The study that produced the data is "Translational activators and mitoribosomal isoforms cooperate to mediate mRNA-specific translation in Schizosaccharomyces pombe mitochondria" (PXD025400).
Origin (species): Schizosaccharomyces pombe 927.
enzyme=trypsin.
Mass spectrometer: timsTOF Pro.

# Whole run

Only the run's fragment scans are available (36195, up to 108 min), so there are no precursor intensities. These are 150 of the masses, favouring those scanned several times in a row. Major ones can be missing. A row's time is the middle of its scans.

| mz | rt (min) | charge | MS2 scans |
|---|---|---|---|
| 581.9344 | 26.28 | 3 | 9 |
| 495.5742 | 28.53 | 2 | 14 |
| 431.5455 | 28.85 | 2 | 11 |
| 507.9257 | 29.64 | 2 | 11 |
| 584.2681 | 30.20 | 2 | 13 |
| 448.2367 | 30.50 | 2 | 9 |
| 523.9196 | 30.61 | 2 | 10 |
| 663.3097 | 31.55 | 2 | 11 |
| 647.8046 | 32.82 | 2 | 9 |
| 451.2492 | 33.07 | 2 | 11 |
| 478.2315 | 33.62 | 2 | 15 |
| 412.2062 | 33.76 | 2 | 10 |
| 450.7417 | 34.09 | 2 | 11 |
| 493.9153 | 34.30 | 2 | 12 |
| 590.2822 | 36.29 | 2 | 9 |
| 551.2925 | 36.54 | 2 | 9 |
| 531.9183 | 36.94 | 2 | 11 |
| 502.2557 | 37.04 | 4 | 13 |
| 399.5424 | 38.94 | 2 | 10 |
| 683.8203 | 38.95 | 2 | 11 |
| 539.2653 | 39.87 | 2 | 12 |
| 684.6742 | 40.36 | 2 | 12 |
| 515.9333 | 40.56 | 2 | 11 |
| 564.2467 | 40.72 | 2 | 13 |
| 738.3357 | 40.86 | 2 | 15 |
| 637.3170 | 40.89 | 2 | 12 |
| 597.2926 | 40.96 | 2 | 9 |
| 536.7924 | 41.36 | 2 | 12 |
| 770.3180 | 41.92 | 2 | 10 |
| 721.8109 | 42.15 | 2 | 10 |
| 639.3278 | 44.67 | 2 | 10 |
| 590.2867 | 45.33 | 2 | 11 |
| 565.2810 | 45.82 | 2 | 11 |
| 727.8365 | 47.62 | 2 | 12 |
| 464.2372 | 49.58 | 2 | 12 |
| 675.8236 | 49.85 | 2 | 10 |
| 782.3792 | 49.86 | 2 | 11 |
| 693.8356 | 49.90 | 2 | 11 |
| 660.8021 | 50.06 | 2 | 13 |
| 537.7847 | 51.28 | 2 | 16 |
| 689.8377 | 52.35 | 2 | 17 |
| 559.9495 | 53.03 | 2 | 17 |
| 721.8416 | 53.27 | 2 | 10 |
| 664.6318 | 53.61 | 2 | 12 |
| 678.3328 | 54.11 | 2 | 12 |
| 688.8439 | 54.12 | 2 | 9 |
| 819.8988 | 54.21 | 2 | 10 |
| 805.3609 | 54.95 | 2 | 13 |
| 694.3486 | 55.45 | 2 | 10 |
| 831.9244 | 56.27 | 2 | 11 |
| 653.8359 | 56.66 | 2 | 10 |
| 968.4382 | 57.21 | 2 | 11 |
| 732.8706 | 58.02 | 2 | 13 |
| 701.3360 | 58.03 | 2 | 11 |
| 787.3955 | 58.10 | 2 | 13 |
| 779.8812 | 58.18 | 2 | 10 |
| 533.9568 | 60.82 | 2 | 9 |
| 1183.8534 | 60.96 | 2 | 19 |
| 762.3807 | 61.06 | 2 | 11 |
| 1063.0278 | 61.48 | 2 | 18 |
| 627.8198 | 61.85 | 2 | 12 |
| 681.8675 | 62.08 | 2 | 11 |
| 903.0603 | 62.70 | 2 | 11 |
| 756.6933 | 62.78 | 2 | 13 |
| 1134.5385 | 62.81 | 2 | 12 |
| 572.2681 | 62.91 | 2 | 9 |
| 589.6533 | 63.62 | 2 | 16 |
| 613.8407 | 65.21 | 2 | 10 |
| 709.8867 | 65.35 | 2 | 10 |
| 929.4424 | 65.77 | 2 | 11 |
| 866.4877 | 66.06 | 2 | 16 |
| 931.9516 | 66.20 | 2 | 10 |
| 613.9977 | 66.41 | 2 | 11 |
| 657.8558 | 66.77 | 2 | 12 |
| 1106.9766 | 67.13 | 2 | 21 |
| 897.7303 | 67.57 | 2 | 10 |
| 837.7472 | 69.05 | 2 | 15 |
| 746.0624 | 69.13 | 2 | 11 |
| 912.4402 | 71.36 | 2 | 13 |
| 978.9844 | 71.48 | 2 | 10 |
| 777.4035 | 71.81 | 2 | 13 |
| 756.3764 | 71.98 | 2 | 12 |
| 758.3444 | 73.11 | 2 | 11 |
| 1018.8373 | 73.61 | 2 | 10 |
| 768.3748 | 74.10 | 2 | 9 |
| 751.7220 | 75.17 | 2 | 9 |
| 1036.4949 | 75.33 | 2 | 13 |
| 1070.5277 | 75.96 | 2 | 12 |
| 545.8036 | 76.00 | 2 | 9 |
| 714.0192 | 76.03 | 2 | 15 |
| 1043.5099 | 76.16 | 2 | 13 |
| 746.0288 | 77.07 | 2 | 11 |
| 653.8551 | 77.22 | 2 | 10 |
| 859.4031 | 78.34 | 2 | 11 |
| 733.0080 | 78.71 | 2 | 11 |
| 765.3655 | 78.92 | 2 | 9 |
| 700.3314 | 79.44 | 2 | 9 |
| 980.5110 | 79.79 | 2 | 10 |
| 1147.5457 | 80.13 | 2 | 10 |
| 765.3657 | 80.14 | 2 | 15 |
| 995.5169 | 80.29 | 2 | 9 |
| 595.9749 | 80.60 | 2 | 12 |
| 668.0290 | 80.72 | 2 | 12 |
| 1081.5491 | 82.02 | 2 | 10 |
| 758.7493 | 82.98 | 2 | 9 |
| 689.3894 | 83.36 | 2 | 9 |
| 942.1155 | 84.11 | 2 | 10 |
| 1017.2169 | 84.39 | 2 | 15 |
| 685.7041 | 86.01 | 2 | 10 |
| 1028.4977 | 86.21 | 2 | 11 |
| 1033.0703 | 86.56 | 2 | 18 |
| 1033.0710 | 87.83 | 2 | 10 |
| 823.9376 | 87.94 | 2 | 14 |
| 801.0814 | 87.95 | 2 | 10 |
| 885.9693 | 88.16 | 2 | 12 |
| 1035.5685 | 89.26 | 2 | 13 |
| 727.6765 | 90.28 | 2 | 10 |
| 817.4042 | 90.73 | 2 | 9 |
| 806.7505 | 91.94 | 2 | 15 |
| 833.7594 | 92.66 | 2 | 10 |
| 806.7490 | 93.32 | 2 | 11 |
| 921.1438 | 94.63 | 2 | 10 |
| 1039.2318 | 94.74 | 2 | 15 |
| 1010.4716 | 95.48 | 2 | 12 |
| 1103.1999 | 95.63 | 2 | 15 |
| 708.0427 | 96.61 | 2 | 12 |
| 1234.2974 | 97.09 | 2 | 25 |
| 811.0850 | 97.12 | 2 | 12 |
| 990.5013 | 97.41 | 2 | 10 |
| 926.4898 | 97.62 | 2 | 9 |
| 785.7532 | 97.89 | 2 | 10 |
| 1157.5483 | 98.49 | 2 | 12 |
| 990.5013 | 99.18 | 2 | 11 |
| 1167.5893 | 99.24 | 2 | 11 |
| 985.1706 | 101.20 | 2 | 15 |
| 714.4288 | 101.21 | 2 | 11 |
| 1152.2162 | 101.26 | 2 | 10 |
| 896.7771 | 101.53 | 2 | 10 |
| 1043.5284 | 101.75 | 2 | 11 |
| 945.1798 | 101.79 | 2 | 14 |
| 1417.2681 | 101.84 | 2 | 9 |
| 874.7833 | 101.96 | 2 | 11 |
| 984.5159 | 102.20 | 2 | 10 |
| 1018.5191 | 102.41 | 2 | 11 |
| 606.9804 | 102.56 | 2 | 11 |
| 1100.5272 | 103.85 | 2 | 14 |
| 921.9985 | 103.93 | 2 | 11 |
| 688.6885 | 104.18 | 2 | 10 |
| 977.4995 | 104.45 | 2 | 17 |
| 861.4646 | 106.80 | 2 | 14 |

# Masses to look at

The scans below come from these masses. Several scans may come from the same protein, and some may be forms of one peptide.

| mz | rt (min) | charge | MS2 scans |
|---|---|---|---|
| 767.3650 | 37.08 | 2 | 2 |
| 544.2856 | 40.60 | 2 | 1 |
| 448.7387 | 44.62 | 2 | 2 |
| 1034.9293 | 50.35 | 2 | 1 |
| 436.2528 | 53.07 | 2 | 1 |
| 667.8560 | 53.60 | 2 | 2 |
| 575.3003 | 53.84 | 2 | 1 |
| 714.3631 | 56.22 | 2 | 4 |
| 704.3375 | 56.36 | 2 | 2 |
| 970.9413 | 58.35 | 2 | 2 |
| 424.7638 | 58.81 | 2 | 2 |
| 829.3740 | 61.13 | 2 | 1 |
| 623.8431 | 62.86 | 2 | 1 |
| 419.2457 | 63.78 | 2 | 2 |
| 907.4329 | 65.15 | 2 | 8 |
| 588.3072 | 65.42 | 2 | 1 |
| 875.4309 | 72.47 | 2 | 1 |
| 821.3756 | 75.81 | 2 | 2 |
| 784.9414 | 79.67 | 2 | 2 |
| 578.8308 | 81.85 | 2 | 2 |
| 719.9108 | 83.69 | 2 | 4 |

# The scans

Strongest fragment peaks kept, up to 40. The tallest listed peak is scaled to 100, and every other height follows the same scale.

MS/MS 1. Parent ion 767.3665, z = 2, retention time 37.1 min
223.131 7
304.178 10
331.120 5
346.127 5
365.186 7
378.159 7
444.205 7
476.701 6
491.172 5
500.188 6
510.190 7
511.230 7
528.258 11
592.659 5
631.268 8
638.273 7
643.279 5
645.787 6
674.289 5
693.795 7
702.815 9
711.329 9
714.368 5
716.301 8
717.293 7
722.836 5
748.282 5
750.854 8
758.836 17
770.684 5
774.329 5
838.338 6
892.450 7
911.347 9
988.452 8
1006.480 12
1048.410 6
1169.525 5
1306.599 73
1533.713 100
Putative peptide: LNHYDETASQDLK, highly likely
Ions assigned:
223.131 7 n/a
304.178 10 n/a
331.120 5 n/a
346.127 5 internal-DET
365.186 7 n/a
378.159 7 b6-17(2+)
444.205 7 n/a
476.701 6 n/a
491.172 5 n/a
500.188 6 n/a
510.190 7 n/a
511.230 7 b4-17
528.258 11 b4
592.659 5 n/a
631.268 8 n/a
638.273 7 n/a
643.279 5 b5
645.787 6 n/a
674.289 5 n/a
693.795 7 n/a
702.815 9 n/a
711.329 9 n/a
714.368 5 n/a
716.301 8 n/a
717.293 7 n/a
722.836 5 n/a
748.282 5 n/a
750.854 8 n/a
758.836 17 p-17(2+)
770.684 5 n/a
774.329 5 n/a
838.338 6 n/a
892.450 7 n/a
911.347 9 n/a
988.452 8 y9-18
1006.480 12 y9
1048.410 6 n/a
1169.525 5 y10
1306.599 73 y11
1533.713 100 p

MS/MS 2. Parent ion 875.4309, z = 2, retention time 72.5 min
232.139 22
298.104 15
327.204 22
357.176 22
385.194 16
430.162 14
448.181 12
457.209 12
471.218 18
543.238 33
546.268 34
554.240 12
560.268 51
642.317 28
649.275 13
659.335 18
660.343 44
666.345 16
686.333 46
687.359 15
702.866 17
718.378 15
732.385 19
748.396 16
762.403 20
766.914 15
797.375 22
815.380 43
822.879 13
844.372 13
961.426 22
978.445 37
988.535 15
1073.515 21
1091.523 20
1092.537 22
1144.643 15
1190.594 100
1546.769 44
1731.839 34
Putative peptide: EAEKEVEYIVLNENA, highly likely
Ions assigned:
232.139 22 n/a
298.104 15 n/a
327.204 22 internal-VLN
357.176 22 internal-LNE
385.194 16 n/a
430.162 14 y4-17
448.181 12 n/a
457.209 12 n/a
471.218 18 internal-LNEN
543.238 33 y5-17
546.268 34 b9(2+)
554.240 12 n/a
560.268 51 y5
642.317 28 y6-17
649.275 13 n/a
659.335 18 y6
660.343 44 n/a
666.345 16 n/a
686.333 46 b6
687.359 15 n/a
702.866 17 n/a
718.378 15 n/a
732.385 19 n/a
748.396 16 n/a
762.403 20 n/a
766.914 15 n/a
797.375 22 b7-18
815.380 43 b7
822.879 13 n/a
844.372 13 n/a
961.426 22 b8-17
978.445 37 b8
988.535 15 n/a
1073.515 21 b9-18
1091.523 20 b9
1092.537 22 n/a
1144.643 15 n/a
1190.594 100 b10
1546.769 44 b13
1731.839 34 n/a

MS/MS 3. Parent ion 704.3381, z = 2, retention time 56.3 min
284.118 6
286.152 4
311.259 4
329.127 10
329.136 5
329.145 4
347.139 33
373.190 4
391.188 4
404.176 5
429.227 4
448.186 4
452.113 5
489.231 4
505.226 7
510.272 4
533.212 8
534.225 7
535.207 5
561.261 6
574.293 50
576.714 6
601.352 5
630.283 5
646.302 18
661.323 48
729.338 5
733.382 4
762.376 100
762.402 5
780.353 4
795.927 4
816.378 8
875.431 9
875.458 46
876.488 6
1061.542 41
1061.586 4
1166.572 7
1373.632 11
Putative peptide: C[Carbamidomethyl]SVWLTSPSSQR, highly likely
Ions assigned:
284.118 6 n/a
286.152 4 y2-17
311.259 4 n/a
329.127 10 b3-18
329.136 5 n/a
329.145 4 n/a
347.139 33 b3
373.190 4 y3-17
391.188 4 n/a
404.176 5 n/a
429.227 4 y8-18(2+)
448.186 4 n/a
452.113 5 n/a
489.231 4 n/a
505.226 7 a4
510.272 4 n/a
533.212 8 b4
534.225 7 n/a
535.207 5 n/a
561.261 6 n/a
574.293 50 y5
576.714 6 n/a
601.352 5 n/a
630.283 5 n/a
646.302 18 b5
661.323 48 y6
729.338 5 b6-18
733.382 4 n/a
762.376 100 y7
762.402 5 n/a
780.353 4 n/a
795.927 4 n/a
816.378 8 b7-18
875.431 9 n/a
875.458 46 y8
876.488 6 n/a
1061.542 41 y9
1061.586 4 n/a
1166.572 7 n/a
1373.632 11 n/a

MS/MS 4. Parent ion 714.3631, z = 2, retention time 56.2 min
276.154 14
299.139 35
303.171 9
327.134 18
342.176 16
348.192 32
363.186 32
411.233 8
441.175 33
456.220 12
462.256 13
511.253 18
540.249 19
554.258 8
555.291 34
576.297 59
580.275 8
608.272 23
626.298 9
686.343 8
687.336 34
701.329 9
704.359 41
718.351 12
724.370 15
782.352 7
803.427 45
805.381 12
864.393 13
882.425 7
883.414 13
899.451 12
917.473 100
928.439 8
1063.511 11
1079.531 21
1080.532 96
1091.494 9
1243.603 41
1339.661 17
Putative peptide: ALYYNVQNVSKE, almost certain
Ions assigned:
276.154 14 y2
299.139 35 internal-YY-28
303.171 9 n/a
327.134 18 internal-YY
342.176 16 internal-NVQ
348.192 32 b3
363.186 32 y3
411.233 8 n/a
441.175 33 internal-YYN
456.220 12 internal-NVQN
462.256 13 y4
511.253 18 b4
540.249 19 internal-YYNV
554.258 8 internal-LYYN
555.291 34 n/a
576.297 59 y5
580.275 8 n/a
608.272 23 b5-17
626.298 9 n/a
686.343 8 y6-18
687.336 34 y6-17
701.329 9 n/a
704.359 41 y6
718.351 12 n/a
724.370 15 b6
782.352 7 n/a
803.427 45 y7
805.381 12 n/a
864.393 13 n/a
882.425 7 n/a
883.414 13 n/a
899.451 12 y8-18
917.473 100 y8
928.439 8 n/a
1063.511 11 y9-17
1079.531 21 n/a
1080.532 96 y9
1091.494 9 n/a
1243.603 41 y10
1339.661 17 y11-17

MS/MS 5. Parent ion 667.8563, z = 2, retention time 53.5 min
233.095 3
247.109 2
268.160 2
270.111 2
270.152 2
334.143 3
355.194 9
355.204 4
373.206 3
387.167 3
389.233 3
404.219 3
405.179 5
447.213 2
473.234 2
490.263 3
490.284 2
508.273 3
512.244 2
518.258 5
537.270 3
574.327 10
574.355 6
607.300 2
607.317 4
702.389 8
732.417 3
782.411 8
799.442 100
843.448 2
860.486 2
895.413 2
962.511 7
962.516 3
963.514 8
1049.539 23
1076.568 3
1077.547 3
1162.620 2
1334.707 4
Putative peptide: TALSYPQGTQIR, almost certain
Ions assigned:
233.095 3 n/a
247.109 2 n/a
268.160 2 n/a
270.111 2 n/a
270.152 2 n/a
334.143 3 n/a
355.194 9 b4-18
355.204 4 n/a
373.206 3 b4
387.167 3 n/a
389.233 3 n/a
404.219 3 n/a
405.179 5 n/a
447.213 2 n/a
473.234 2 n/a
490.263 3 n/a
490.284 2 n/a
508.273 3 n/a
512.244 2 internal-PQGTQ
518.258 5 b5-18
537.270 3 n/a
574.327 10 y5
574.355 6 n/a
607.300 2 n/a
607.317 4 n/a
702.389 8 y6
732.417 3 n/a
782.411 8 y7-17
799.442 100 y7
843.448 2 n/a
860.486 2 n/a
895.413 2 n/a
962.511 7 y8
962.516 3 n/a
963.514 8 y8 iso1
1049.539 23 y9
1076.568 3 n/a
1077.547 3 n/a
1162.620 2 y10
1334.707 4 p

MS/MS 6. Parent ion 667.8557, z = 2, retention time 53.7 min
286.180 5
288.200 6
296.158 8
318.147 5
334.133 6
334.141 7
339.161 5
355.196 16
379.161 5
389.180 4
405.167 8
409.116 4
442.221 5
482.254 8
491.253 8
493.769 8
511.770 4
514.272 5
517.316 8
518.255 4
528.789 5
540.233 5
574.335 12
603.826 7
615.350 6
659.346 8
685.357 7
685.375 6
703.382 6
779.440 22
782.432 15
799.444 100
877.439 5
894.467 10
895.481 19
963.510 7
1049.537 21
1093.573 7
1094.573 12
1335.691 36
The same precursor as scan 5 and at about the same time. Shared peaks include scan 5's y5, y7 and y9.
Putative peptide: TALSYPQGTQIR, highly likely
Ions assigned:
286.180 5 b3
288.200 6 y2
296.158 8 n/a
318.147 5 n/a
334.133 6 n/a
334.141 7 n/a
339.161 5 n/a
355.196 16 b4-18
379.161 5 n/a
389.180 4 n/a
405.167 8 n/a
409.116 4 n/a
442.221 5 n/a
482.254 8 n/a
491.253 8 n/a
493.769 8 n/a
511.770 4 n/a
514.272 5 n/a
517.316 8 y4
518.255 4 b5-18
528.789 5 n/a
540.233 5 n/a
574.335 12 y5
603.826 7 n/a
615.350 6 n/a
659.346 8 p-17(2+)
685.357 7 y6-17
685.375 6 n/a
703.382 6 n/a
779.440 22 n/a
782.432 15 n/a
799.444 100 y7
877.439 5 n/a
894.467 10 n/a
895.481 19 n/a
963.510 7 n/a
1049.537 21 y9
1093.573 7 n/a
1094.573 12 n/a
1335.691 36 n/a

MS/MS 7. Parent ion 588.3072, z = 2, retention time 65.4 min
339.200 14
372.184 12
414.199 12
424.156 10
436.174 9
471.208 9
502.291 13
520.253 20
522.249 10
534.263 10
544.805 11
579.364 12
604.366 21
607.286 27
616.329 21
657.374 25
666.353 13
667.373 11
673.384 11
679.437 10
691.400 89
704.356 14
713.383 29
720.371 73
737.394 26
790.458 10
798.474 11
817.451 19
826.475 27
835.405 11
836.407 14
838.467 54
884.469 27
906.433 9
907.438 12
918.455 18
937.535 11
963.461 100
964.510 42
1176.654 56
Putative peptide: LVGADLSVMDR, almost certain
Ions assigned:
339.200 14 n/a
372.184 12 n/a
414.199 12 n/a
424.156 10 n/a
436.174 9 n/a
471.208 9 n/a
502.291 13 n/a
520.253 20 y4
522.249 10 n/a
534.263 10 n/a
544.805 11 n/a
579.364 12 n/a
604.366 21 n/a
607.286 27 y5
616.329 21 n/a
657.374 25 n/a
666.353 13 n/a
667.373 11 n/a
673.384 11 n/a
679.437 10 n/a
691.400 89 n/a
704.356 14 n/a
713.383 29 n/a
720.371 73 y6
737.394 26 n/a
790.458 10 n/a
798.474 11 n/a
817.451 19 n/a
826.475 27 n/a
835.405 11 y7
836.407 14 n/a
838.467 54 n/a
884.469 27 n/a
906.433 9 y8
907.438 12 n/a
918.455 18 n/a
937.535 11 n/a
963.461 100 y9
964.510 42 n/a
1176.654 56 n/a

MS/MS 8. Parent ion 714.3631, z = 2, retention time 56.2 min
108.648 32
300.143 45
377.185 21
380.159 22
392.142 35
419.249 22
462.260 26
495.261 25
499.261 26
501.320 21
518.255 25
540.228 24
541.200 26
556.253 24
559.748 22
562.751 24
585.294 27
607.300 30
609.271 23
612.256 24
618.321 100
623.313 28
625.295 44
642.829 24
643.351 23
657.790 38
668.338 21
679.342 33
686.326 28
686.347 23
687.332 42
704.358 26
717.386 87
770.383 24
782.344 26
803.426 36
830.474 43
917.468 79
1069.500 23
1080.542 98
The same precursor as scan 4 and at about the same time. Shared peaks include scan 4's y4, y6, y7, y8 and y9.
Putative peptide: ALYYNVQNVSKE, highly likely
Ions assigned:
108.648 32 n/a
300.143 45 n/a
377.185 21 internal-YNV
380.159 22 n/a
392.142 35 n/a
419.249 22 n/a
462.260 26 y4
495.261 25 n/a
499.261 26 n/a
501.320 21 n/a
518.255 25 n/a
540.228 24 n/a
541.200 26 n/a
556.253 24 n/a
559.748 22 n/a
562.751 24 n/a
585.294 27 n/a
607.300 30 n/a
609.271 23 n/a
612.256 24 n/a
618.321 100 n/a
623.313 28 n/a
625.295 44 b5
642.829 24 n/a
643.351 23 n/a
657.790 38 n/a
668.338 21 n/a
679.342 33 n/a
686.326 28 n/a
686.347 23 y6-18
687.332 42 y6-17
704.358 26 y6
717.386 87 n/a
770.383 24 n/a
782.344 26 n/a
803.426 36 y7
830.474 43 n/a
917.468 79 y8
1069.500 23 n/a
1080.542 98 y9

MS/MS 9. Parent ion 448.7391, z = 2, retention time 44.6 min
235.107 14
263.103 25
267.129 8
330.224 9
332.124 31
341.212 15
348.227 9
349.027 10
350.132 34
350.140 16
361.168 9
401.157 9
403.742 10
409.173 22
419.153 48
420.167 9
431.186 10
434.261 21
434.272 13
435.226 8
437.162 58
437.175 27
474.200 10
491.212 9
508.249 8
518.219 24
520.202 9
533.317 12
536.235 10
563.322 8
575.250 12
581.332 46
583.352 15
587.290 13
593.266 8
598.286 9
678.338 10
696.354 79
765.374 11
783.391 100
Putative peptide: ISDFSVTK, almost certain
Ions assigned:
235.107 14 n/a
263.103 25 n/a
267.129 8 n/a
330.224 9 n/a
332.124 31 internal-SDF-18
341.212 15 n/a
348.227 9 n/a
349.027 10 n/a
350.132 34 internal-SDF
350.140 16 n/a
361.168 9 n/a
401.157 9 n/a
403.742 10 n/a
409.173 22 n/a
419.153 48 n/a
420.167 9 n/a
431.186 10 n/a
434.261 21 y4
434.272 13 n/a
435.226 8 internal-FSVT
437.162 58 n/a
437.175 27 n/a
474.200 10 n/a
491.212 9 n/a
508.249 8 n/a
518.219 24 n/a
520.202 9 n/a
533.317 12 n/a
536.235 10 n/a
563.322 8 y5-18
575.250 12 n/a
581.332 46 y5
583.352 15 n/a
587.290 13 n/a
593.266 8 n/a
598.286 9 n/a
678.338 10 y6-18
696.354 79 y6
765.374 11 y7-18
783.391 100 y7

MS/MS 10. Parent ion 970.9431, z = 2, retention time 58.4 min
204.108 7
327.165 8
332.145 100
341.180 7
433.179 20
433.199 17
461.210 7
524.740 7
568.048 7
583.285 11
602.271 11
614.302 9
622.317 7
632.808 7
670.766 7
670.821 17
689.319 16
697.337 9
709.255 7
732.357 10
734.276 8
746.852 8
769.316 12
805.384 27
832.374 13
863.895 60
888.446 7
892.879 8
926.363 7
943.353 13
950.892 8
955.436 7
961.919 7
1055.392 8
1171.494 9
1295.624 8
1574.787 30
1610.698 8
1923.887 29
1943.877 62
Putative peptide: DVPLSTENHDTAVETPSE, about even
Ions assigned:
204.108 7 n/a
327.165 8 n/a
332.145 100 y3
341.180 7 n/a
433.179 20 n/a
433.199 17 y4
461.210 7 n/a
524.740 7 n/a
568.048 7 n/a
583.285 11 n/a
602.271 11 n/a
614.302 9 n/a
622.317 7 n/a
632.808 7 n/a
670.766 7 n/a
670.821 17 n/a
689.319 16 n/a
697.337 9 n/a
709.255 7 n/a
732.357 10 n/a
734.276 8 n/a
746.852 8 n/a
769.316 12 n/a
805.384 27 b15(2+)
832.374 13 n/a
863.895 60 y16(2+)
888.446 7 n/a
892.879 8 n/a
926.363 7 n/a
943.353 13 n/a
950.892 8 n/a
955.436 7 n/a
961.919 7 p-18(2+)
1055.392 8 n/a
1171.494 9 n/a
1295.624 8 n/a
1574.787 30 n/a
1610.698 8 n/a
1923.887 29 n/a
1943.877 62 n/a

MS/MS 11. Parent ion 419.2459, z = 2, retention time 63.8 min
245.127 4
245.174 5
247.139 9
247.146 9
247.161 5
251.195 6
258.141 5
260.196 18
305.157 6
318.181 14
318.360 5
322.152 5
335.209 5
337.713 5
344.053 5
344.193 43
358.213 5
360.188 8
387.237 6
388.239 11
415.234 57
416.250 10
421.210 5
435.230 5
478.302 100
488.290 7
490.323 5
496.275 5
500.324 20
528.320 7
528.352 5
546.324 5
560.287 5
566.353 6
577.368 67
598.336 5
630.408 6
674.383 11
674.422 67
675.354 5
Putative peptide: YPVFALK, almost certain
Ions assigned:
245.127 4 n/a
245.174 5 n/a
247.139 9 n/a
247.146 9 n/a
247.161 5 n/a
251.195 6 n/a
258.141 5 n/a
260.196 18 y2
305.157 6 n/a
318.181 14 internal-VFA
318.360 5 n/a
322.152 5 n/a
335.209 5 n/a
337.713 5 y6(2+)
344.053 5 n/a
344.193 43 internal-PVF
358.213 5 n/a
360.188 8 b3
387.237 6 n/a
388.239 11 n/a
415.234 57 internal-PVFA
416.250 10 n/a
421.210 5 n/a
435.230 5 n/a
478.302 100 y4
488.290 7 n/a
490.323 5 n/a
496.275 5 n/a
500.324 20 n/a
528.320 7 n/a
528.352 5 n/a
546.324 5 n/a
560.287 5 b5-18
566.353 6 n/a
577.368 67 y5
598.336 5 n/a
630.408 6 n/a
674.383 11 n/a
674.422 67 y6
675.354 5 n/a

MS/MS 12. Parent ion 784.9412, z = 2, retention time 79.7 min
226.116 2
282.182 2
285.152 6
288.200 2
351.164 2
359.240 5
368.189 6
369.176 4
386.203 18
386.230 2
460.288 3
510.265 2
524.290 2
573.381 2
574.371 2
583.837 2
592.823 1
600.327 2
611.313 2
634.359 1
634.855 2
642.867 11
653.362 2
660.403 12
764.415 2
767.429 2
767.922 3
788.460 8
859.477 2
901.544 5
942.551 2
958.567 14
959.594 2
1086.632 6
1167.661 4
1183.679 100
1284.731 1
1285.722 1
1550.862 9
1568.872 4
Putative peptide: NGLTPQGLQSLTALR, almost certain
Ions assigned:
226.116 2 n/a
282.182 2 n/a
285.152 6 b3
288.200 2 y2
351.164 2 n/a
359.240 5 y3
368.189 6 b4-18
369.176 4 b4-17
386.203 18 b4
386.230 2 n/a
460.288 3 y4
510.265 2 n/a
524.290 2 n/a
573.381 2 n/a
574.371 2 n/a
583.837 2 y11-17(2+)
592.823 1 n/a
600.327 2 n/a
611.313 2 b6
634.359 1 y12-17(2+)
634.855 2 y12-17(2+) iso1
642.867 11 y12(2+)
653.362 2 n/a
660.403 12 y6
764.415 2 n/a
767.429 2 n/a
767.922 3 n/a
788.460 8 y7
859.477 2 n/a
901.544 5 y8
942.551 2 n/a
958.567 14 y9
959.594 2 n/a
1086.632 6 y10
1167.661 4 n/a
1183.679 100 y11
1284.731 1 y12
1285.722 1 n/a
1550.862 9 n/a
1568.872 4 p

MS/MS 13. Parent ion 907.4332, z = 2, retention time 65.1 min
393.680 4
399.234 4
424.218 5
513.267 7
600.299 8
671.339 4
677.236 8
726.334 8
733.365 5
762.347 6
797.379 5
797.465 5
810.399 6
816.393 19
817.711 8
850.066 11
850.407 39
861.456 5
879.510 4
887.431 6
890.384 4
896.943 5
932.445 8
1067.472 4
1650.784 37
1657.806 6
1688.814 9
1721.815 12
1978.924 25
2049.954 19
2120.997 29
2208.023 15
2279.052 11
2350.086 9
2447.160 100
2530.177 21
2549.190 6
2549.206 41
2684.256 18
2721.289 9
Putative peptide: no peptide assigned

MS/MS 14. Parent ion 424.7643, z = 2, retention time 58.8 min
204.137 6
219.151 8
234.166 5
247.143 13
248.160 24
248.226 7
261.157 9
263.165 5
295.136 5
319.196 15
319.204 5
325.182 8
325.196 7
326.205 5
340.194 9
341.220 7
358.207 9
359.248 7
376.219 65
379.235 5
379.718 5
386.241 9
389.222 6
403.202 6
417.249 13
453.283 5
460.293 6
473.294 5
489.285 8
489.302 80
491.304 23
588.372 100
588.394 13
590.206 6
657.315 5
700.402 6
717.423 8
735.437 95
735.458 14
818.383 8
Putative peptide: IFVLGATK, almost certain
Ions assigned:
204.137 6 n/a
219.151 8 n/a
234.166 5 n/a
247.143 13 internal-FV
248.160 24 y2
248.226 7 n/a
261.157 9 b2
263.165 5 n/a
295.136 5 n/a
319.196 15 y3
319.204 5 n/a
325.182 8 n/a
325.196 7 n/a
326.205 5 n/a
340.194 9 n/a
341.220 7 internal-VLGA
358.207 9 y4-18
359.248 7 n/a
376.219 65 y4
379.235 5 n/a
379.718 5 n/a
386.241 9 n/a
389.222 6 n/a
403.202 6 n/a
417.249 13 internal-FVLG
453.283 5 n/a
460.293 6 n/a
473.294 5 n/a
489.285 8 n/a
489.302 80 y5
491.304 23 n/a
588.372 100 y6
588.394 13 n/a
590.206 6 n/a
657.315 5 n/a
700.402 6 n/a
717.423 8 y7-18
735.437 95 y7
735.458 14 n/a
818.383 8 n/a

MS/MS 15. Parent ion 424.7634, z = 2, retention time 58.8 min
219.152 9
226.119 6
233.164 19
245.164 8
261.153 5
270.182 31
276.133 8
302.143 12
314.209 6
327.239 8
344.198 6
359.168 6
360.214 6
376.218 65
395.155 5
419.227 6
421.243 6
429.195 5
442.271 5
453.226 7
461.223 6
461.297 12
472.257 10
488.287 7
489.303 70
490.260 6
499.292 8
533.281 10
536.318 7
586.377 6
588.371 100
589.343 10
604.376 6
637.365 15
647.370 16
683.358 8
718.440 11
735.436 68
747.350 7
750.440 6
Same precursor as scan 14 and at about the same time. The peaks in common include scan 14's y4, y5, y6 and y7.
Putative peptide: IFVLGATK, highly likely
Ions assigned:
219.152 9 n/a
226.119 6 n/a
233.164 19 a2
245.164 8 n/a
261.153 5 n/a
270.182 31 internal-VLG
276.133 8 n/a
302.143 12 n/a
314.209 6 n/a
327.239 8 n/a
344.198 6 n/a
359.168 6 n/a
360.214 6 n/a
376.218 65 y4
395.155 5 n/a
419.227 6 n/a
421.243 6 n/a
429.195 5 n/a
442.271 5 n/a
453.226 7 n/a
461.223 6 n/a
461.297 12 n/a
472.257 10 n/a
488.287 7 n/a
489.303 70 y5
490.260 6 n/a
499.292 8 n/a
533.281 10 n/a
536.318 7 n/a
586.377 6 n/a
588.371 100 y6
589.343 10 n/a
604.376 6 n/a
637.365 15 n/a
647.370 16 n/a
683.358 8 n/a
718.440 11 n/a
735.436 68 y7
747.350 7 n/a
750.440 6 n/a

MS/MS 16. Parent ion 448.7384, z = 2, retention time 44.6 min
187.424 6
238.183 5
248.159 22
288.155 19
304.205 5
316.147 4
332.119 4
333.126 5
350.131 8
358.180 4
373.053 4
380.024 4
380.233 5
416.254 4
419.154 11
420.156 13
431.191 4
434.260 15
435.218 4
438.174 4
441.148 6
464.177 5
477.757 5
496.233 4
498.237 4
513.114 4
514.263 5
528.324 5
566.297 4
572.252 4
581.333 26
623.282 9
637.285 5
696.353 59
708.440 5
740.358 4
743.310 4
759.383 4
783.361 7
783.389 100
Same precursor as scan 9 and at about the same time. The peaks in common include scan 9's y4, y5, y6 and y7.
Putative peptide: ISDFSVTK, almost certain
Ions assigned:
187.424 6 n/a
238.183 5 n/a
248.159 22 y2
288.155 19 a3
304.205 5 n/a
316.147 4 b3
332.119 4 n/a
333.126 5 n/a
350.131 8 internal-SDF
358.180 4 n/a
373.053 4 n/a
380.024 4 n/a
380.233 5 n/a
416.254 4 y4-18
419.154 11 n/a
420.156 13 n/a
431.191 4 n/a
434.260 15 y4
435.218 4 n/a
438.174 4 n/a
441.148 6 n/a
464.177 5 n/a
477.757 5 n/a
496.233 4 n/a
498.237 4 n/a
513.114 4 n/a
514.263 5 n/a
528.324 5 n/a
566.297 4 n/a
572.252 4 n/a
581.333 26 y5
623.282 9 n/a
637.285 5 n/a
696.353 59 y6
708.440 5 n/a
740.358 4 n/a
743.310 4 n/a
759.383 4 n/a
783.361 7 n/a
783.389 100 y7

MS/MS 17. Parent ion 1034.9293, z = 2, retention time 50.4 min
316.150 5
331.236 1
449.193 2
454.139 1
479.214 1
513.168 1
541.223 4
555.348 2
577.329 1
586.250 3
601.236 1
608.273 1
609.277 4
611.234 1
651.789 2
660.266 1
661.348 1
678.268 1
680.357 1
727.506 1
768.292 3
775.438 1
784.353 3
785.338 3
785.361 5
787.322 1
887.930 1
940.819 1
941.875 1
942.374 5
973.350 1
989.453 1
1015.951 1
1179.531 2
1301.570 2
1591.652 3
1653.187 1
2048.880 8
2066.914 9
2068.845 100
Putative peptide: SVEYEC[Carbamidomethyl]PESGFPTHC[Carbamidomethyl]NR, highly likely
Ions assigned:
316.150 5 b3
331.236 1 n/a
449.193 2 y3
454.139 1 n/a
479.214 1 b4
513.168 1 n/a
541.223 4 n/a
555.348 2 n/a
577.329 1 n/a
586.250 3 y4
601.236 1 n/a
608.273 1 n/a
609.277 4 n/a
611.234 1 n/a
651.789 2 n/a
660.266 1 n/a
661.348 1 n/a
678.268 1 n/a
680.357 1 n/a
727.506 1 n/a
768.292 3 b6
775.438 1 n/a
784.353 3 y6
785.338 3 n/a
785.361 5 n/a
787.322 1 y13-17(2+)
887.930 1 n/a
940.819 1 n/a
941.875 1 y15(2+)
942.374 5 n/a
973.350 1 n/a
989.453 1 n/a
1015.951 1 n/a
1179.531 2 n/a
1301.570 2 y11
1591.652 3 n/a
1653.187 1 n/a
2048.880 8 n/a
2066.914 9 n/a
2068.845 100 p

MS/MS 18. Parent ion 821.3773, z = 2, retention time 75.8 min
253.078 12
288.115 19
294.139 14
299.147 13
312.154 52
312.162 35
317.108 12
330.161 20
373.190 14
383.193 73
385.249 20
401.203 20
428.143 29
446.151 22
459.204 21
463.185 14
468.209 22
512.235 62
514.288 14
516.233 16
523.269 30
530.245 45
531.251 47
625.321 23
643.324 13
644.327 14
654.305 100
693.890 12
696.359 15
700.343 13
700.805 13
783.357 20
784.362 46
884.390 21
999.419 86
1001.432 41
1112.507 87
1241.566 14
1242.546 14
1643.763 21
Putative peptide: ELSAEIDTEMSNFR, almost certain
Ions assigned:
253.078 12 n/a
288.115 19 n/a
294.139 14 n/a
299.147 13 n/a
312.154 52 b3-18
312.162 35 n/a
317.108 12 n/a
330.161 20 b3
373.190 14 n/a
383.193 73 b4-18
385.249 20 n/a
401.203 20 b4
428.143 29 n/a
446.151 22 n/a
459.204 21 n/a
463.185 14 n/a
468.209 22 n/a
512.235 62 b5-18
514.288 14 n/a
516.233 16 n/a
523.269 30 y4
530.245 45 b5
531.251 47 n/a
625.321 23 b6-18
643.324 13 b6
644.327 14 n/a
654.305 100 y5
693.890 12 n/a
696.359 15 n/a
700.343 13 n/a
700.805 13 n/a
783.357 20 y6
784.362 46 n/a
884.390 21 y7
999.419 86 y8
1001.432 41 n/a
1112.507 87 y9
1241.566 14 y10
1242.546 14 n/a
1643.763 21 n/a

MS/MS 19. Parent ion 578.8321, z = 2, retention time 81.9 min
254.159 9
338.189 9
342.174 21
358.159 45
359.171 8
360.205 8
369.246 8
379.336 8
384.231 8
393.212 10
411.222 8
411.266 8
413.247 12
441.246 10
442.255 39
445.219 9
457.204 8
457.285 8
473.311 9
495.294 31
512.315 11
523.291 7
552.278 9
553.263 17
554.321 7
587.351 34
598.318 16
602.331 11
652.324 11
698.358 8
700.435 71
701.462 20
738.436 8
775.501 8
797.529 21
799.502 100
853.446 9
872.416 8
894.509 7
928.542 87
Putative peptide: DLEVLNNVLK, almost certain
Ions assigned:
254.159 9 n/a
338.189 9 n/a
342.174 21 internal-LNN
358.159 45 b3
359.171 8 n/a
360.205 8 n/a
369.246 8 n/a
379.336 8 n/a
384.231 8 n/a
393.212 10 n/a
411.222 8 n/a
411.266 8 n/a
413.247 12 n/a
441.246 10 internal-VLNN
442.255 39 n/a
445.219 9 n/a
457.204 8 n/a
457.285 8 n/a
473.311 9 y4
495.294 31 n/a
512.315 11 y9-18(2+)
523.291 7 n/a
552.278 9 n/a
553.263 17 n/a
554.321 7 n/a
587.351 34 y5
598.318 16 n/a
602.331 11 n/a
652.324 11 n/a
698.358 8 n/a
700.435 71 y6
701.462 20 n/a
738.436 8 n/a
775.501 8 n/a
797.529 21 n/a
799.502 100 y7
853.446 9 n/a
872.416 8 n/a
894.509 7 n/a
928.542 87 y8

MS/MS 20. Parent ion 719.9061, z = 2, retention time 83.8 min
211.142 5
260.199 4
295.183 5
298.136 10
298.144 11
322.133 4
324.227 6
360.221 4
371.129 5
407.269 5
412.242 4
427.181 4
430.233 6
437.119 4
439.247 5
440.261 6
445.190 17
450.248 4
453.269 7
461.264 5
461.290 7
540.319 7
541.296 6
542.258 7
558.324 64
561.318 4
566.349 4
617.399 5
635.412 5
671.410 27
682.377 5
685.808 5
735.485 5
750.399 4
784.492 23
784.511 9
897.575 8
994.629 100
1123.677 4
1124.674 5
Putative peptide: DSIEPLLLPTVNK, almost certain
Ions assigned:
211.142 5 internal-PL
260.199 4 n/a
295.183 5 n/a
298.136 10 b3-18
298.144 11 n/a
322.133 4 n/a
324.227 6 internal-PLL
360.221 4 y3
371.129 5 n/a
407.269 5 n/a
412.242 4 n/a
427.181 4 b4-18
430.233 6 n/a
437.119 4 n/a
439.247 5 n/a
440.261 6 n/a
445.190 17 b4
450.248 4 n/a
453.269 7 internal-IEPL
461.264 5 y4
461.290 7 n/a
540.319 7 y5-18
541.296 6 y5-17
542.258 7 n/a
558.324 64 y5
561.318 4 n/a
566.349 4 n/a
617.399 5 n/a
635.412 5 internal-PLLLPT
671.410 27 y6
682.377 5 n/a
685.808 5 n/a
735.485 5 n/a
750.399 4 b7-18
784.492 23 y7
784.511 9 n/a
897.575 8 y8
994.629 100 y9
1123.677 4 y10
1124.674 5 y10 iso1

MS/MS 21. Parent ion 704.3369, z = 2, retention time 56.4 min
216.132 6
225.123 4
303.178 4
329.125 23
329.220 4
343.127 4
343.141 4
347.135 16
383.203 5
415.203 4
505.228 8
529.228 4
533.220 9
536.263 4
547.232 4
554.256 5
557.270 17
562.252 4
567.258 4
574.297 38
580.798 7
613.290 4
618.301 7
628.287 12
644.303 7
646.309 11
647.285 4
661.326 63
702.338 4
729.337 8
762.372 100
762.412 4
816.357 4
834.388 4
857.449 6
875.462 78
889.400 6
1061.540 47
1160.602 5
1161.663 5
The same precursor as scan 3 and at about the same time. The peaks in common include that scan's b3, b4, b5, y5, y6, y7, y8 and y9.
Putative peptide: C[Carbamidomethyl]SVWLTSPSSQR, almost certain
Ions assigned:
216.132 6 n/a
225.123 4 n/a
303.178 4 y2
329.125 23 b3-18
329.220 4 n/a
343.127 4 n/a
343.141 4 n/a
347.135 16 b3
383.203 5 n/a
415.203 4 n/a
505.228 8 a4
529.228 4 n/a
533.220 9 b4
536.263 4 n/a
547.232 4 n/a
554.256 5 n/a
557.270 17 y5-17
562.252 4 n/a
567.258 4 n/a
574.297 38 y5
580.798 7 y10(2+)
613.290 4 n/a
618.301 7 n/a
628.287 12 b5-18
644.303 7 y6-17
646.309 11 b5
647.285 4 n/a
661.326 63 y6
702.338 4 n/a
729.337 8 b6-18
762.372 100 y7
762.412 4 n/a
816.357 4 b7-18
834.388 4 b7
857.449 6 y8-18
875.462 78 y8
889.400 6 n/a
1061.540 47 y9
1160.602 5 y10
1161.663 5 n/a

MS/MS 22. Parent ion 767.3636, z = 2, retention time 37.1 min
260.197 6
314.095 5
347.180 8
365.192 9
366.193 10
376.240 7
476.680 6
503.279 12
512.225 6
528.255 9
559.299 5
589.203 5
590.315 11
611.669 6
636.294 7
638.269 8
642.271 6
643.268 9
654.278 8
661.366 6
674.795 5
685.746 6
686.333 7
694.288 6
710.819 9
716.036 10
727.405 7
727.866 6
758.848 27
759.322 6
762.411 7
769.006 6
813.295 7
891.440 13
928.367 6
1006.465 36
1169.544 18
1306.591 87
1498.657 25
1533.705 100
The same precursor as scan 1 and at about the same time. The peaks in common include that scan's b4, y9, y10 and y11.
Putative peptide: LNHYDETASQDLK, almost certain
Ions assigned:
260.197 6 y2
314.095 5 n/a
347.180 8 b3-18
365.192 9 b3
366.193 10 n/a
376.240 7 n/a
476.680 6 n/a
503.279 12 y4
512.225 6 n/a
528.255 9 b4
559.299 5 n/a
589.203 5 n/a
590.315 11 y5
611.669 6 n/a
636.294 7 n/a
638.269 8 n/a
642.271 6 n/a
643.268 9 n/a
654.278 8 n/a
661.366 6 n/a
674.795 5 n/a
685.746 6 n/a
686.333 7 n/a
694.288 6 n/a
710.819 9 y12(2+)
716.036 10 n/a
727.405 7 n/a
727.866 6 n/a
758.848 27 p-17(2+)
759.322 6 n/a
762.411 7 n/a
769.006 6 n/a
813.295 7 n/a
891.440 13 y8
928.367 6 n/a
1006.465 36 y9
1169.544 18 y10
1306.591 87 y11
1498.657 25 n/a
1533.705 100 p

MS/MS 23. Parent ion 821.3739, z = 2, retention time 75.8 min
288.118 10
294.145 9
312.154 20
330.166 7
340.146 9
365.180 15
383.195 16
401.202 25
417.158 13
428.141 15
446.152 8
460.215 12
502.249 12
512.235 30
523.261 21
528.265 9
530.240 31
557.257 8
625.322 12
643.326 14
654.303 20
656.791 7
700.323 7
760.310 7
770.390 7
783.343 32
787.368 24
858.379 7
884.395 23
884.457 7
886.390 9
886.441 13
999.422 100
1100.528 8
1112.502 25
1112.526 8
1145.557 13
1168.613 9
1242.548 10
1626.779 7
Same precursor as scan 18 and at about the same time. The peaks in common include that scan's b5, b6, y4, y5, y6, y7, y8 and y9.
Putative peptide: ELSAEIDTEMSNFR, almost certain
Ions assigned:
288.118 10 internal-SAE
294.145 9 n/a
312.154 20 b3-18
330.166 7 b3
340.146 9 n/a
365.180 15 n/a
383.195 16 b4-18
401.202 25 b4
417.158 13 n/a
428.141 15 n/a
446.152 8 n/a
460.215 12 n/a
502.249 12 a5
512.235 30 b5-18
523.261 21 y4
528.265 9 n/a
530.240 31 b5
557.257 8 n/a
625.322 12 b6-18
643.326 14 b6
654.303 20 y5
656.791 7 y11(2+)
700.323 7 y12(2+)
760.310 7 n/a
770.390 7 n/a
783.343 32 y6
787.368 24 n/a
858.379 7 n/a
884.395 23 y7
884.457 7 n/a
886.390 9 n/a
886.441 13 n/a
999.422 100 y8
1100.528 8 n/a
1112.502 25 y9
1112.526 8 n/a
1145.557 13 n/a
1168.613 9 n/a
1242.548 10 n/a
1626.779 7 n/a

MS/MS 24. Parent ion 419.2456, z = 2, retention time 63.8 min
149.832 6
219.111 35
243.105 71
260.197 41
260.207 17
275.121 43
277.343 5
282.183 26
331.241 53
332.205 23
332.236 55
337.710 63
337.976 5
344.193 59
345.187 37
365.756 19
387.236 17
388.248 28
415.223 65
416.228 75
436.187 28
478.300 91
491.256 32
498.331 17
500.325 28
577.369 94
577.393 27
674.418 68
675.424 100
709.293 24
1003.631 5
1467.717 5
Same precursor as scan 11 and at about the same time. Recurring here: that scan's y2, y4, y5, y6 and y6(2+).
Putative peptide: YPVFALK, almost certain
Ions assigned:
149.832 6 n/a
219.111 35 n/a
243.105 71 n/a
260.197 41 y2
260.207 17 n/a
275.121 43 n/a
277.343 5 n/a
282.183 26 n/a
331.241 53 y3
332.205 23 n/a
332.236 55 n/a
337.710 63 y6(2+)
337.976 5 n/a
344.193 59 internal-PVF
345.187 37 n/a
365.756 19 n/a
387.236 17 n/a
388.248 28 n/a
415.223 65 n/a
416.228 75 n/a
436.187 28 n/a
478.300 91 y4
491.256 32 n/a
498.331 17 n/a
500.325 28 n/a
577.369 94 y5
577.393 27 n/a
674.418 68 y6
675.424 100 n/a
709.293 24 n/a
1003.631 5 n/a
1467.717 5 n/a

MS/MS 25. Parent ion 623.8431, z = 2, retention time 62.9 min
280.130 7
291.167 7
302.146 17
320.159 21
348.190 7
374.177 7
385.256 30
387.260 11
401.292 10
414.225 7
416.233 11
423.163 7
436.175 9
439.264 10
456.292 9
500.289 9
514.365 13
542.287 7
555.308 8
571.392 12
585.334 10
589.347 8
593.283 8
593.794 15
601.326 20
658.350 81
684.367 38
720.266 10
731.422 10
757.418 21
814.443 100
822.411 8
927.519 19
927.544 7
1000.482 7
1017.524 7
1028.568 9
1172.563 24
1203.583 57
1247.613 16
Putative peptide: AFTIGVGGPVGSGK, almost certain
Ions assigned:
280.130 7 n/a
291.167 7 y3
302.146 17 b3-18
320.159 21 b3
348.190 7 y4
374.177 7 n/a
385.256 30 n/a
387.260 11 n/a
401.292 10 n/a
414.225 7 n/a
416.233 11 n/a
423.163 7 n/a
436.175 9 n/a
439.264 10 n/a
456.292 9 n/a
500.289 9 n/a
514.365 13 n/a
542.287 7 n/a
555.308 8 n/a
571.392 12 n/a
585.334 10 n/a
589.347 8 n/a
593.283 8 n/a
593.794 15 n/a
601.326 20 y7
658.350 81 y8
684.367 38 n/a
720.266 10 n/a
731.422 10 n/a
757.418 21 y9
814.443 100 y10
822.411 8 n/a
927.519 19 y11
927.544 7 n/a
1000.482 7 n/a
1017.524 7 n/a
1028.568 9 y12
1172.563 24 n/a
1203.583 57 n/a
1247.613 16 n/a

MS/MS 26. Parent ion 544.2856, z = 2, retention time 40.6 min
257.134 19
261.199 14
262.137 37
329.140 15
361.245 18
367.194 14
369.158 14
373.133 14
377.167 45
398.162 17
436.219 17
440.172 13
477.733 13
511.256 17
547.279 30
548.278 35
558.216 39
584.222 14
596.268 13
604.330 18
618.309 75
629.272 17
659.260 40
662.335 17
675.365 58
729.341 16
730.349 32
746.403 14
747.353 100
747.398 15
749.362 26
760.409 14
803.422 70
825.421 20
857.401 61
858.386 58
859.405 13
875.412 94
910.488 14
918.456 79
Putative peptide: VLQEAGIDDK, almost certain
Ions assigned:
257.134 19 n/a
261.199 14 n/a
262.137 37 y2
329.140 15 n/a
361.245 18 n/a
367.194 14 n/a
369.158 14 n/a
373.133 14 n/a
377.167 45 y3
398.162 17 n/a
436.219 17 n/a
440.172 13 n/a
477.733 13 n/a
511.256 17 n/a
547.279 30 n/a
548.278 35 n/a
558.216 39 n/a
584.222 14 n/a
596.268 13 n/a
604.330 18 n/a
618.309 75 y6
629.272 17 n/a
659.260 40 n/a
662.335 17 n/a
675.365 58 n/a
729.341 16 y7-18
730.349 32 n/a
746.403 14 n/a
747.353 100 y7
747.398 15 n/a
749.362 26 n/a
760.409 14 n/a
803.422 70 n/a
825.421 20 n/a
857.401 61 y8-18
858.386 58 y8-17
859.405 13 n/a
875.412 94 y8
910.488 14 n/a
918.456 79 n/a
Probable second peptide in the scan: GIDGAADQTIK/2 at m/z 544.78, with 361.245 y3, 604.330 y5, 675.365 y6, 746.403 y7, 803.422 y8, 918.456 y9

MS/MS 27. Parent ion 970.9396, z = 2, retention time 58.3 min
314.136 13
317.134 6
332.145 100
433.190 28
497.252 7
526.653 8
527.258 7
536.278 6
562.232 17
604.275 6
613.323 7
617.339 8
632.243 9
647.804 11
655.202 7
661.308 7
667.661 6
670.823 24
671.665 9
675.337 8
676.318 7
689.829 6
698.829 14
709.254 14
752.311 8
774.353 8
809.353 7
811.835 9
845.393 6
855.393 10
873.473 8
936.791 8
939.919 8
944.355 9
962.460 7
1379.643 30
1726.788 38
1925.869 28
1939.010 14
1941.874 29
Putative peptide: DVPLSTENHDTAVETPSE, highly likely
Ions assigned:
314.136 13 y3-18
317.134 6 n/a
332.145 100 y3
433.190 28 y4
497.252 7 n/a
526.653 8 n/a
527.258 7 n/a
536.278 6 n/a
562.232 17 y5
604.275 6 n/a
613.323 7 b6
617.339 8 n/a
632.243 9 n/a
647.804 11 n/a
655.202 7 n/a
661.308 7 y6
667.661 6 n/a
670.823 24 n/a
671.665 9 n/a
675.337 8 n/a
676.318 7 n/a
689.829 6 n/a
698.829 14 n/a
709.254 14 n/a
752.311 8 n/a
774.353 8 n/a
809.353 7 n/a
811.835 9 n/a
845.393 6 b16-17(2+)
855.393 10 y16-17(2+)
873.473 8 n/a
936.791 8 n/a
939.919 8 n/a
944.355 9 n/a
962.460 7 n/a
1379.643 30 b13
1726.788 38 y16
1925.869 28 n/a
1939.010 14 n/a
1941.874 29 n/a

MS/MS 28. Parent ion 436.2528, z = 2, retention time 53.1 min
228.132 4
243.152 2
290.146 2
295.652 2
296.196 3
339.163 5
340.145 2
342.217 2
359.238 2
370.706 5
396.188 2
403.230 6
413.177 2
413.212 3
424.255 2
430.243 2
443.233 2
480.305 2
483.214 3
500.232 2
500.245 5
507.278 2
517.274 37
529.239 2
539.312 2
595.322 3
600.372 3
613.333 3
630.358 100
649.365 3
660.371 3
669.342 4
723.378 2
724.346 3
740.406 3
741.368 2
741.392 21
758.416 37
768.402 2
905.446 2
Putative peptide: LQLNIDR, almost certain
Ions assigned:
228.132 4 internal-LN
243.152 2 n/a
290.146 2 y2
295.652 2 n/a
296.196 3 n/a
339.163 5 n/a
340.145 2 n/a
342.217 2 n/a
359.238 2 n/a
370.706 5 y6-18(2+)
396.188 2 n/a
403.230 6 y3
413.177 2 n/a
413.212 3 n/a
424.255 2 n/a
430.243 2 n/a
443.233 2 n/a
480.305 2 n/a
483.214 3 n/a
500.232 2 n/a
500.245 5 y4-17
507.278 2 n/a
517.274 37 y4
529.239 2 n/a
539.312 2 n/a
595.322 3 n/a
600.372 3 n/a
613.333 3 y5-17
630.358 100 y5
649.365 3 n/a
660.371 3 n/a
669.342 4 n/a
723.378 2 n/a
724.346 3 n/a
740.406 3 y6-18
741.368 2 n/a
741.392 21 y6-17
758.416 37 y6
768.402 2 n/a
905.446 2 n/a

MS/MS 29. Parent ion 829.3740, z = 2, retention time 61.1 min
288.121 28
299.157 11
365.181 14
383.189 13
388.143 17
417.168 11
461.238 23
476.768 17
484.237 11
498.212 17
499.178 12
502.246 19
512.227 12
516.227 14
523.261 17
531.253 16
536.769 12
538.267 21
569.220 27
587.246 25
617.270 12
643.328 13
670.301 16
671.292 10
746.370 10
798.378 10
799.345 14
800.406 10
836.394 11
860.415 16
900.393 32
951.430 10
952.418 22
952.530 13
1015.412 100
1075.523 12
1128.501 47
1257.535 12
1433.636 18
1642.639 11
Relative to scan 18, the neutral mass is about 15.99 Da heavier. Recurring here: scan 18's b6 and y4. Shifted by that mass: that scan's y5 to 670.301, y6 to 799.345, y7 to 900.393, y8 to 1015.412, y9 to 1128.501.
Putative peptide: ELSAEIDTEM[Oxidation]SNFR, almost certain
Ions assigned:
288.121 28 internal-SAE
299.157 11 n/a
365.181 14 n/a
383.189 13 b4-18
388.143 17 n/a
417.168 11 n/a
461.238 23 n/a
476.768 17 n/a
484.237 11 n/a
498.212 17 n/a
499.178 12 n/a
502.246 19 n/a
512.227 12 b5-18
516.227 14 n/a
523.261 17 y4
531.253 16 n/a
536.769 12 n/a
538.267 21 n/a
569.220 27 n/a
587.246 25 n/a
617.270 12 n/a
643.328 13 b6
670.301 16 y5
671.292 10 n/a
746.370 10 n/a
798.378 10 n/a
799.345 14 y6
800.406 10 n/a
836.394 11 y7-64
860.415 16 n/a
900.393 32 y7
951.430 10 n/a
952.418 22 n/a
952.530 13 n/a
1015.412 100 y8
1075.523 12 n/a
1128.501 47 y9
1257.535 12 y10
1433.636 18 n/a
1642.639 11 n/a

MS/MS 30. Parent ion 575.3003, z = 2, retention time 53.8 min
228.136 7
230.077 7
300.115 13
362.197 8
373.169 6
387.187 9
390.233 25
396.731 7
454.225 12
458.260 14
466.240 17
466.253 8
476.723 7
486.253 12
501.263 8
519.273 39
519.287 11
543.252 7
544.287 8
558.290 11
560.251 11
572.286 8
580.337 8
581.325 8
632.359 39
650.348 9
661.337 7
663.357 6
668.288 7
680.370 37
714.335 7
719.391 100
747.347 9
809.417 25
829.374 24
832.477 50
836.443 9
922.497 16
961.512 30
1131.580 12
Putative peptide: TSELSLEGVSK, almost certain
Ions assigned:
228.136 7 n/a
230.077 7 n/a
300.115 13 b3-18
362.197 8 n/a
373.169 6 internal-EGVS
387.187 9 internal-SLEG
390.233 25 y4
396.731 7 n/a
454.225 12 n/a
458.260 14 n/a
466.240 17 n/a
466.253 8 n/a
476.723 7 n/a
486.253 12 n/a
501.263 8 y5-18
519.273 39 y5
519.287 11 n/a
543.252 7 n/a
544.287 8 n/a
558.290 11 n/a
560.251 11 n/a
572.286 8 n/a
580.337 8 n/a
581.325 8 n/a
632.359 39 y6
650.348 9 n/a
661.337 7 n/a
663.357 6 n/a
668.288 7 n/a
680.370 37 n/a
714.335 7 n/a
719.391 100 y7
747.347 9 n/a
809.417 25 n/a
829.374 24 n/a
832.477 50 y8
836.443 9 n/a
922.497 16 n/a
961.512 30 y9
1131.580 12 n/a

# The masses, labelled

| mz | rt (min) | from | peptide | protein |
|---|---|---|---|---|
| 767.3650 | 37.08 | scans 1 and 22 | LNHYDETASQDLK | fmp32 |
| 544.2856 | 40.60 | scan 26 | VLQEAGIDDK | fmp32 |
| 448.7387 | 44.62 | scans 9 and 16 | ISDFSVTK | fmp32 |
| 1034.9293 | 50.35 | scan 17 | SVEYEC[Carbamidomethyl]PESGFPTHC[Carbamidomethyl]NR | mss51 |
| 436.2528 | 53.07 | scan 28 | LQLNIDR | fmp32 |
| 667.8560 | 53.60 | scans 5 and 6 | TALSYPQGTQIR | str2 |
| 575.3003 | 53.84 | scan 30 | TSELSLEGVSK | str2 |
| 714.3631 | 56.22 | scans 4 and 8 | ALYYNVQNVSKE | mss51 |
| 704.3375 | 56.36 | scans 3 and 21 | C[Carbamidomethyl]SVWLTSPSSQR | mss51 |
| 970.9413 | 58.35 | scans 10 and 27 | DVPLSTENHDTAVETPSE | str2 |
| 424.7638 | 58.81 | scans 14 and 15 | IFVLGATK | mss51 |
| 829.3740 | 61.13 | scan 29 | ELSAEIDTEM[Oxidation]SNFR | fmp32 |
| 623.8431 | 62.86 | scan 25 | AFTIGVGGPVGSGK | SPCPB16A4.05c |
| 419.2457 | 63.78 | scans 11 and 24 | YPVFALK | str2 |
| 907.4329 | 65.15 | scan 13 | unassigned | - |
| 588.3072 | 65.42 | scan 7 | LVGADLSVMDR | SPCPB16A4.05c |
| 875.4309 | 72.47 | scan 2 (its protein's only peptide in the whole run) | EAEKEVEYIVLNENA | SPAC22E12.01 (rests on one peptide) |
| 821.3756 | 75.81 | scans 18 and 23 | ELSAEIDTEMSNFR | fmp32 |
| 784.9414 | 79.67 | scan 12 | NGLTPQGLQSLTALR | mss51 |
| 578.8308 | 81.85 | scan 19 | DLEVLNNVLK | mss51 |
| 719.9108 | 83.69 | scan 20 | DSIEPLLLPTVNK | mss51 |

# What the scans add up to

- Scans 1, 9, 16, 18, 22, 23, 26, 28 and 29: 5 peptides of Protein fmp32, mitochondrial (fmp32, O14042). These scans cover residues 49-58, 78-85, 148-167 and 170-183 of its 216 residues.
- Scans 3, 4, 8, 12, 14, 15, 17, 19, 20 and 21: 7 peptides of Protein mss51 (mss51, Q9UTB4). These scans cover residues 48-64, 162-176, 195-202, 302-313, 317-339 and 367-378 of its 378 residues.
- Scans 5, 6, 11, 24, 27 and 30: 4 peptides of Siderophore iron transporter 2 (str2, O94607). These scans cover residues 42-52, 339-345, 535-546 and 580-597 of its 597 residues. Scan 10 may belong here too.
- Scans 7 and 25: 2 peptides of Uncharacterized urease accessory protein ureG-like (SPCPB16A4.05c, Q96WV0). These scans cover residues 86-99 and 236-246 of its 286 residues.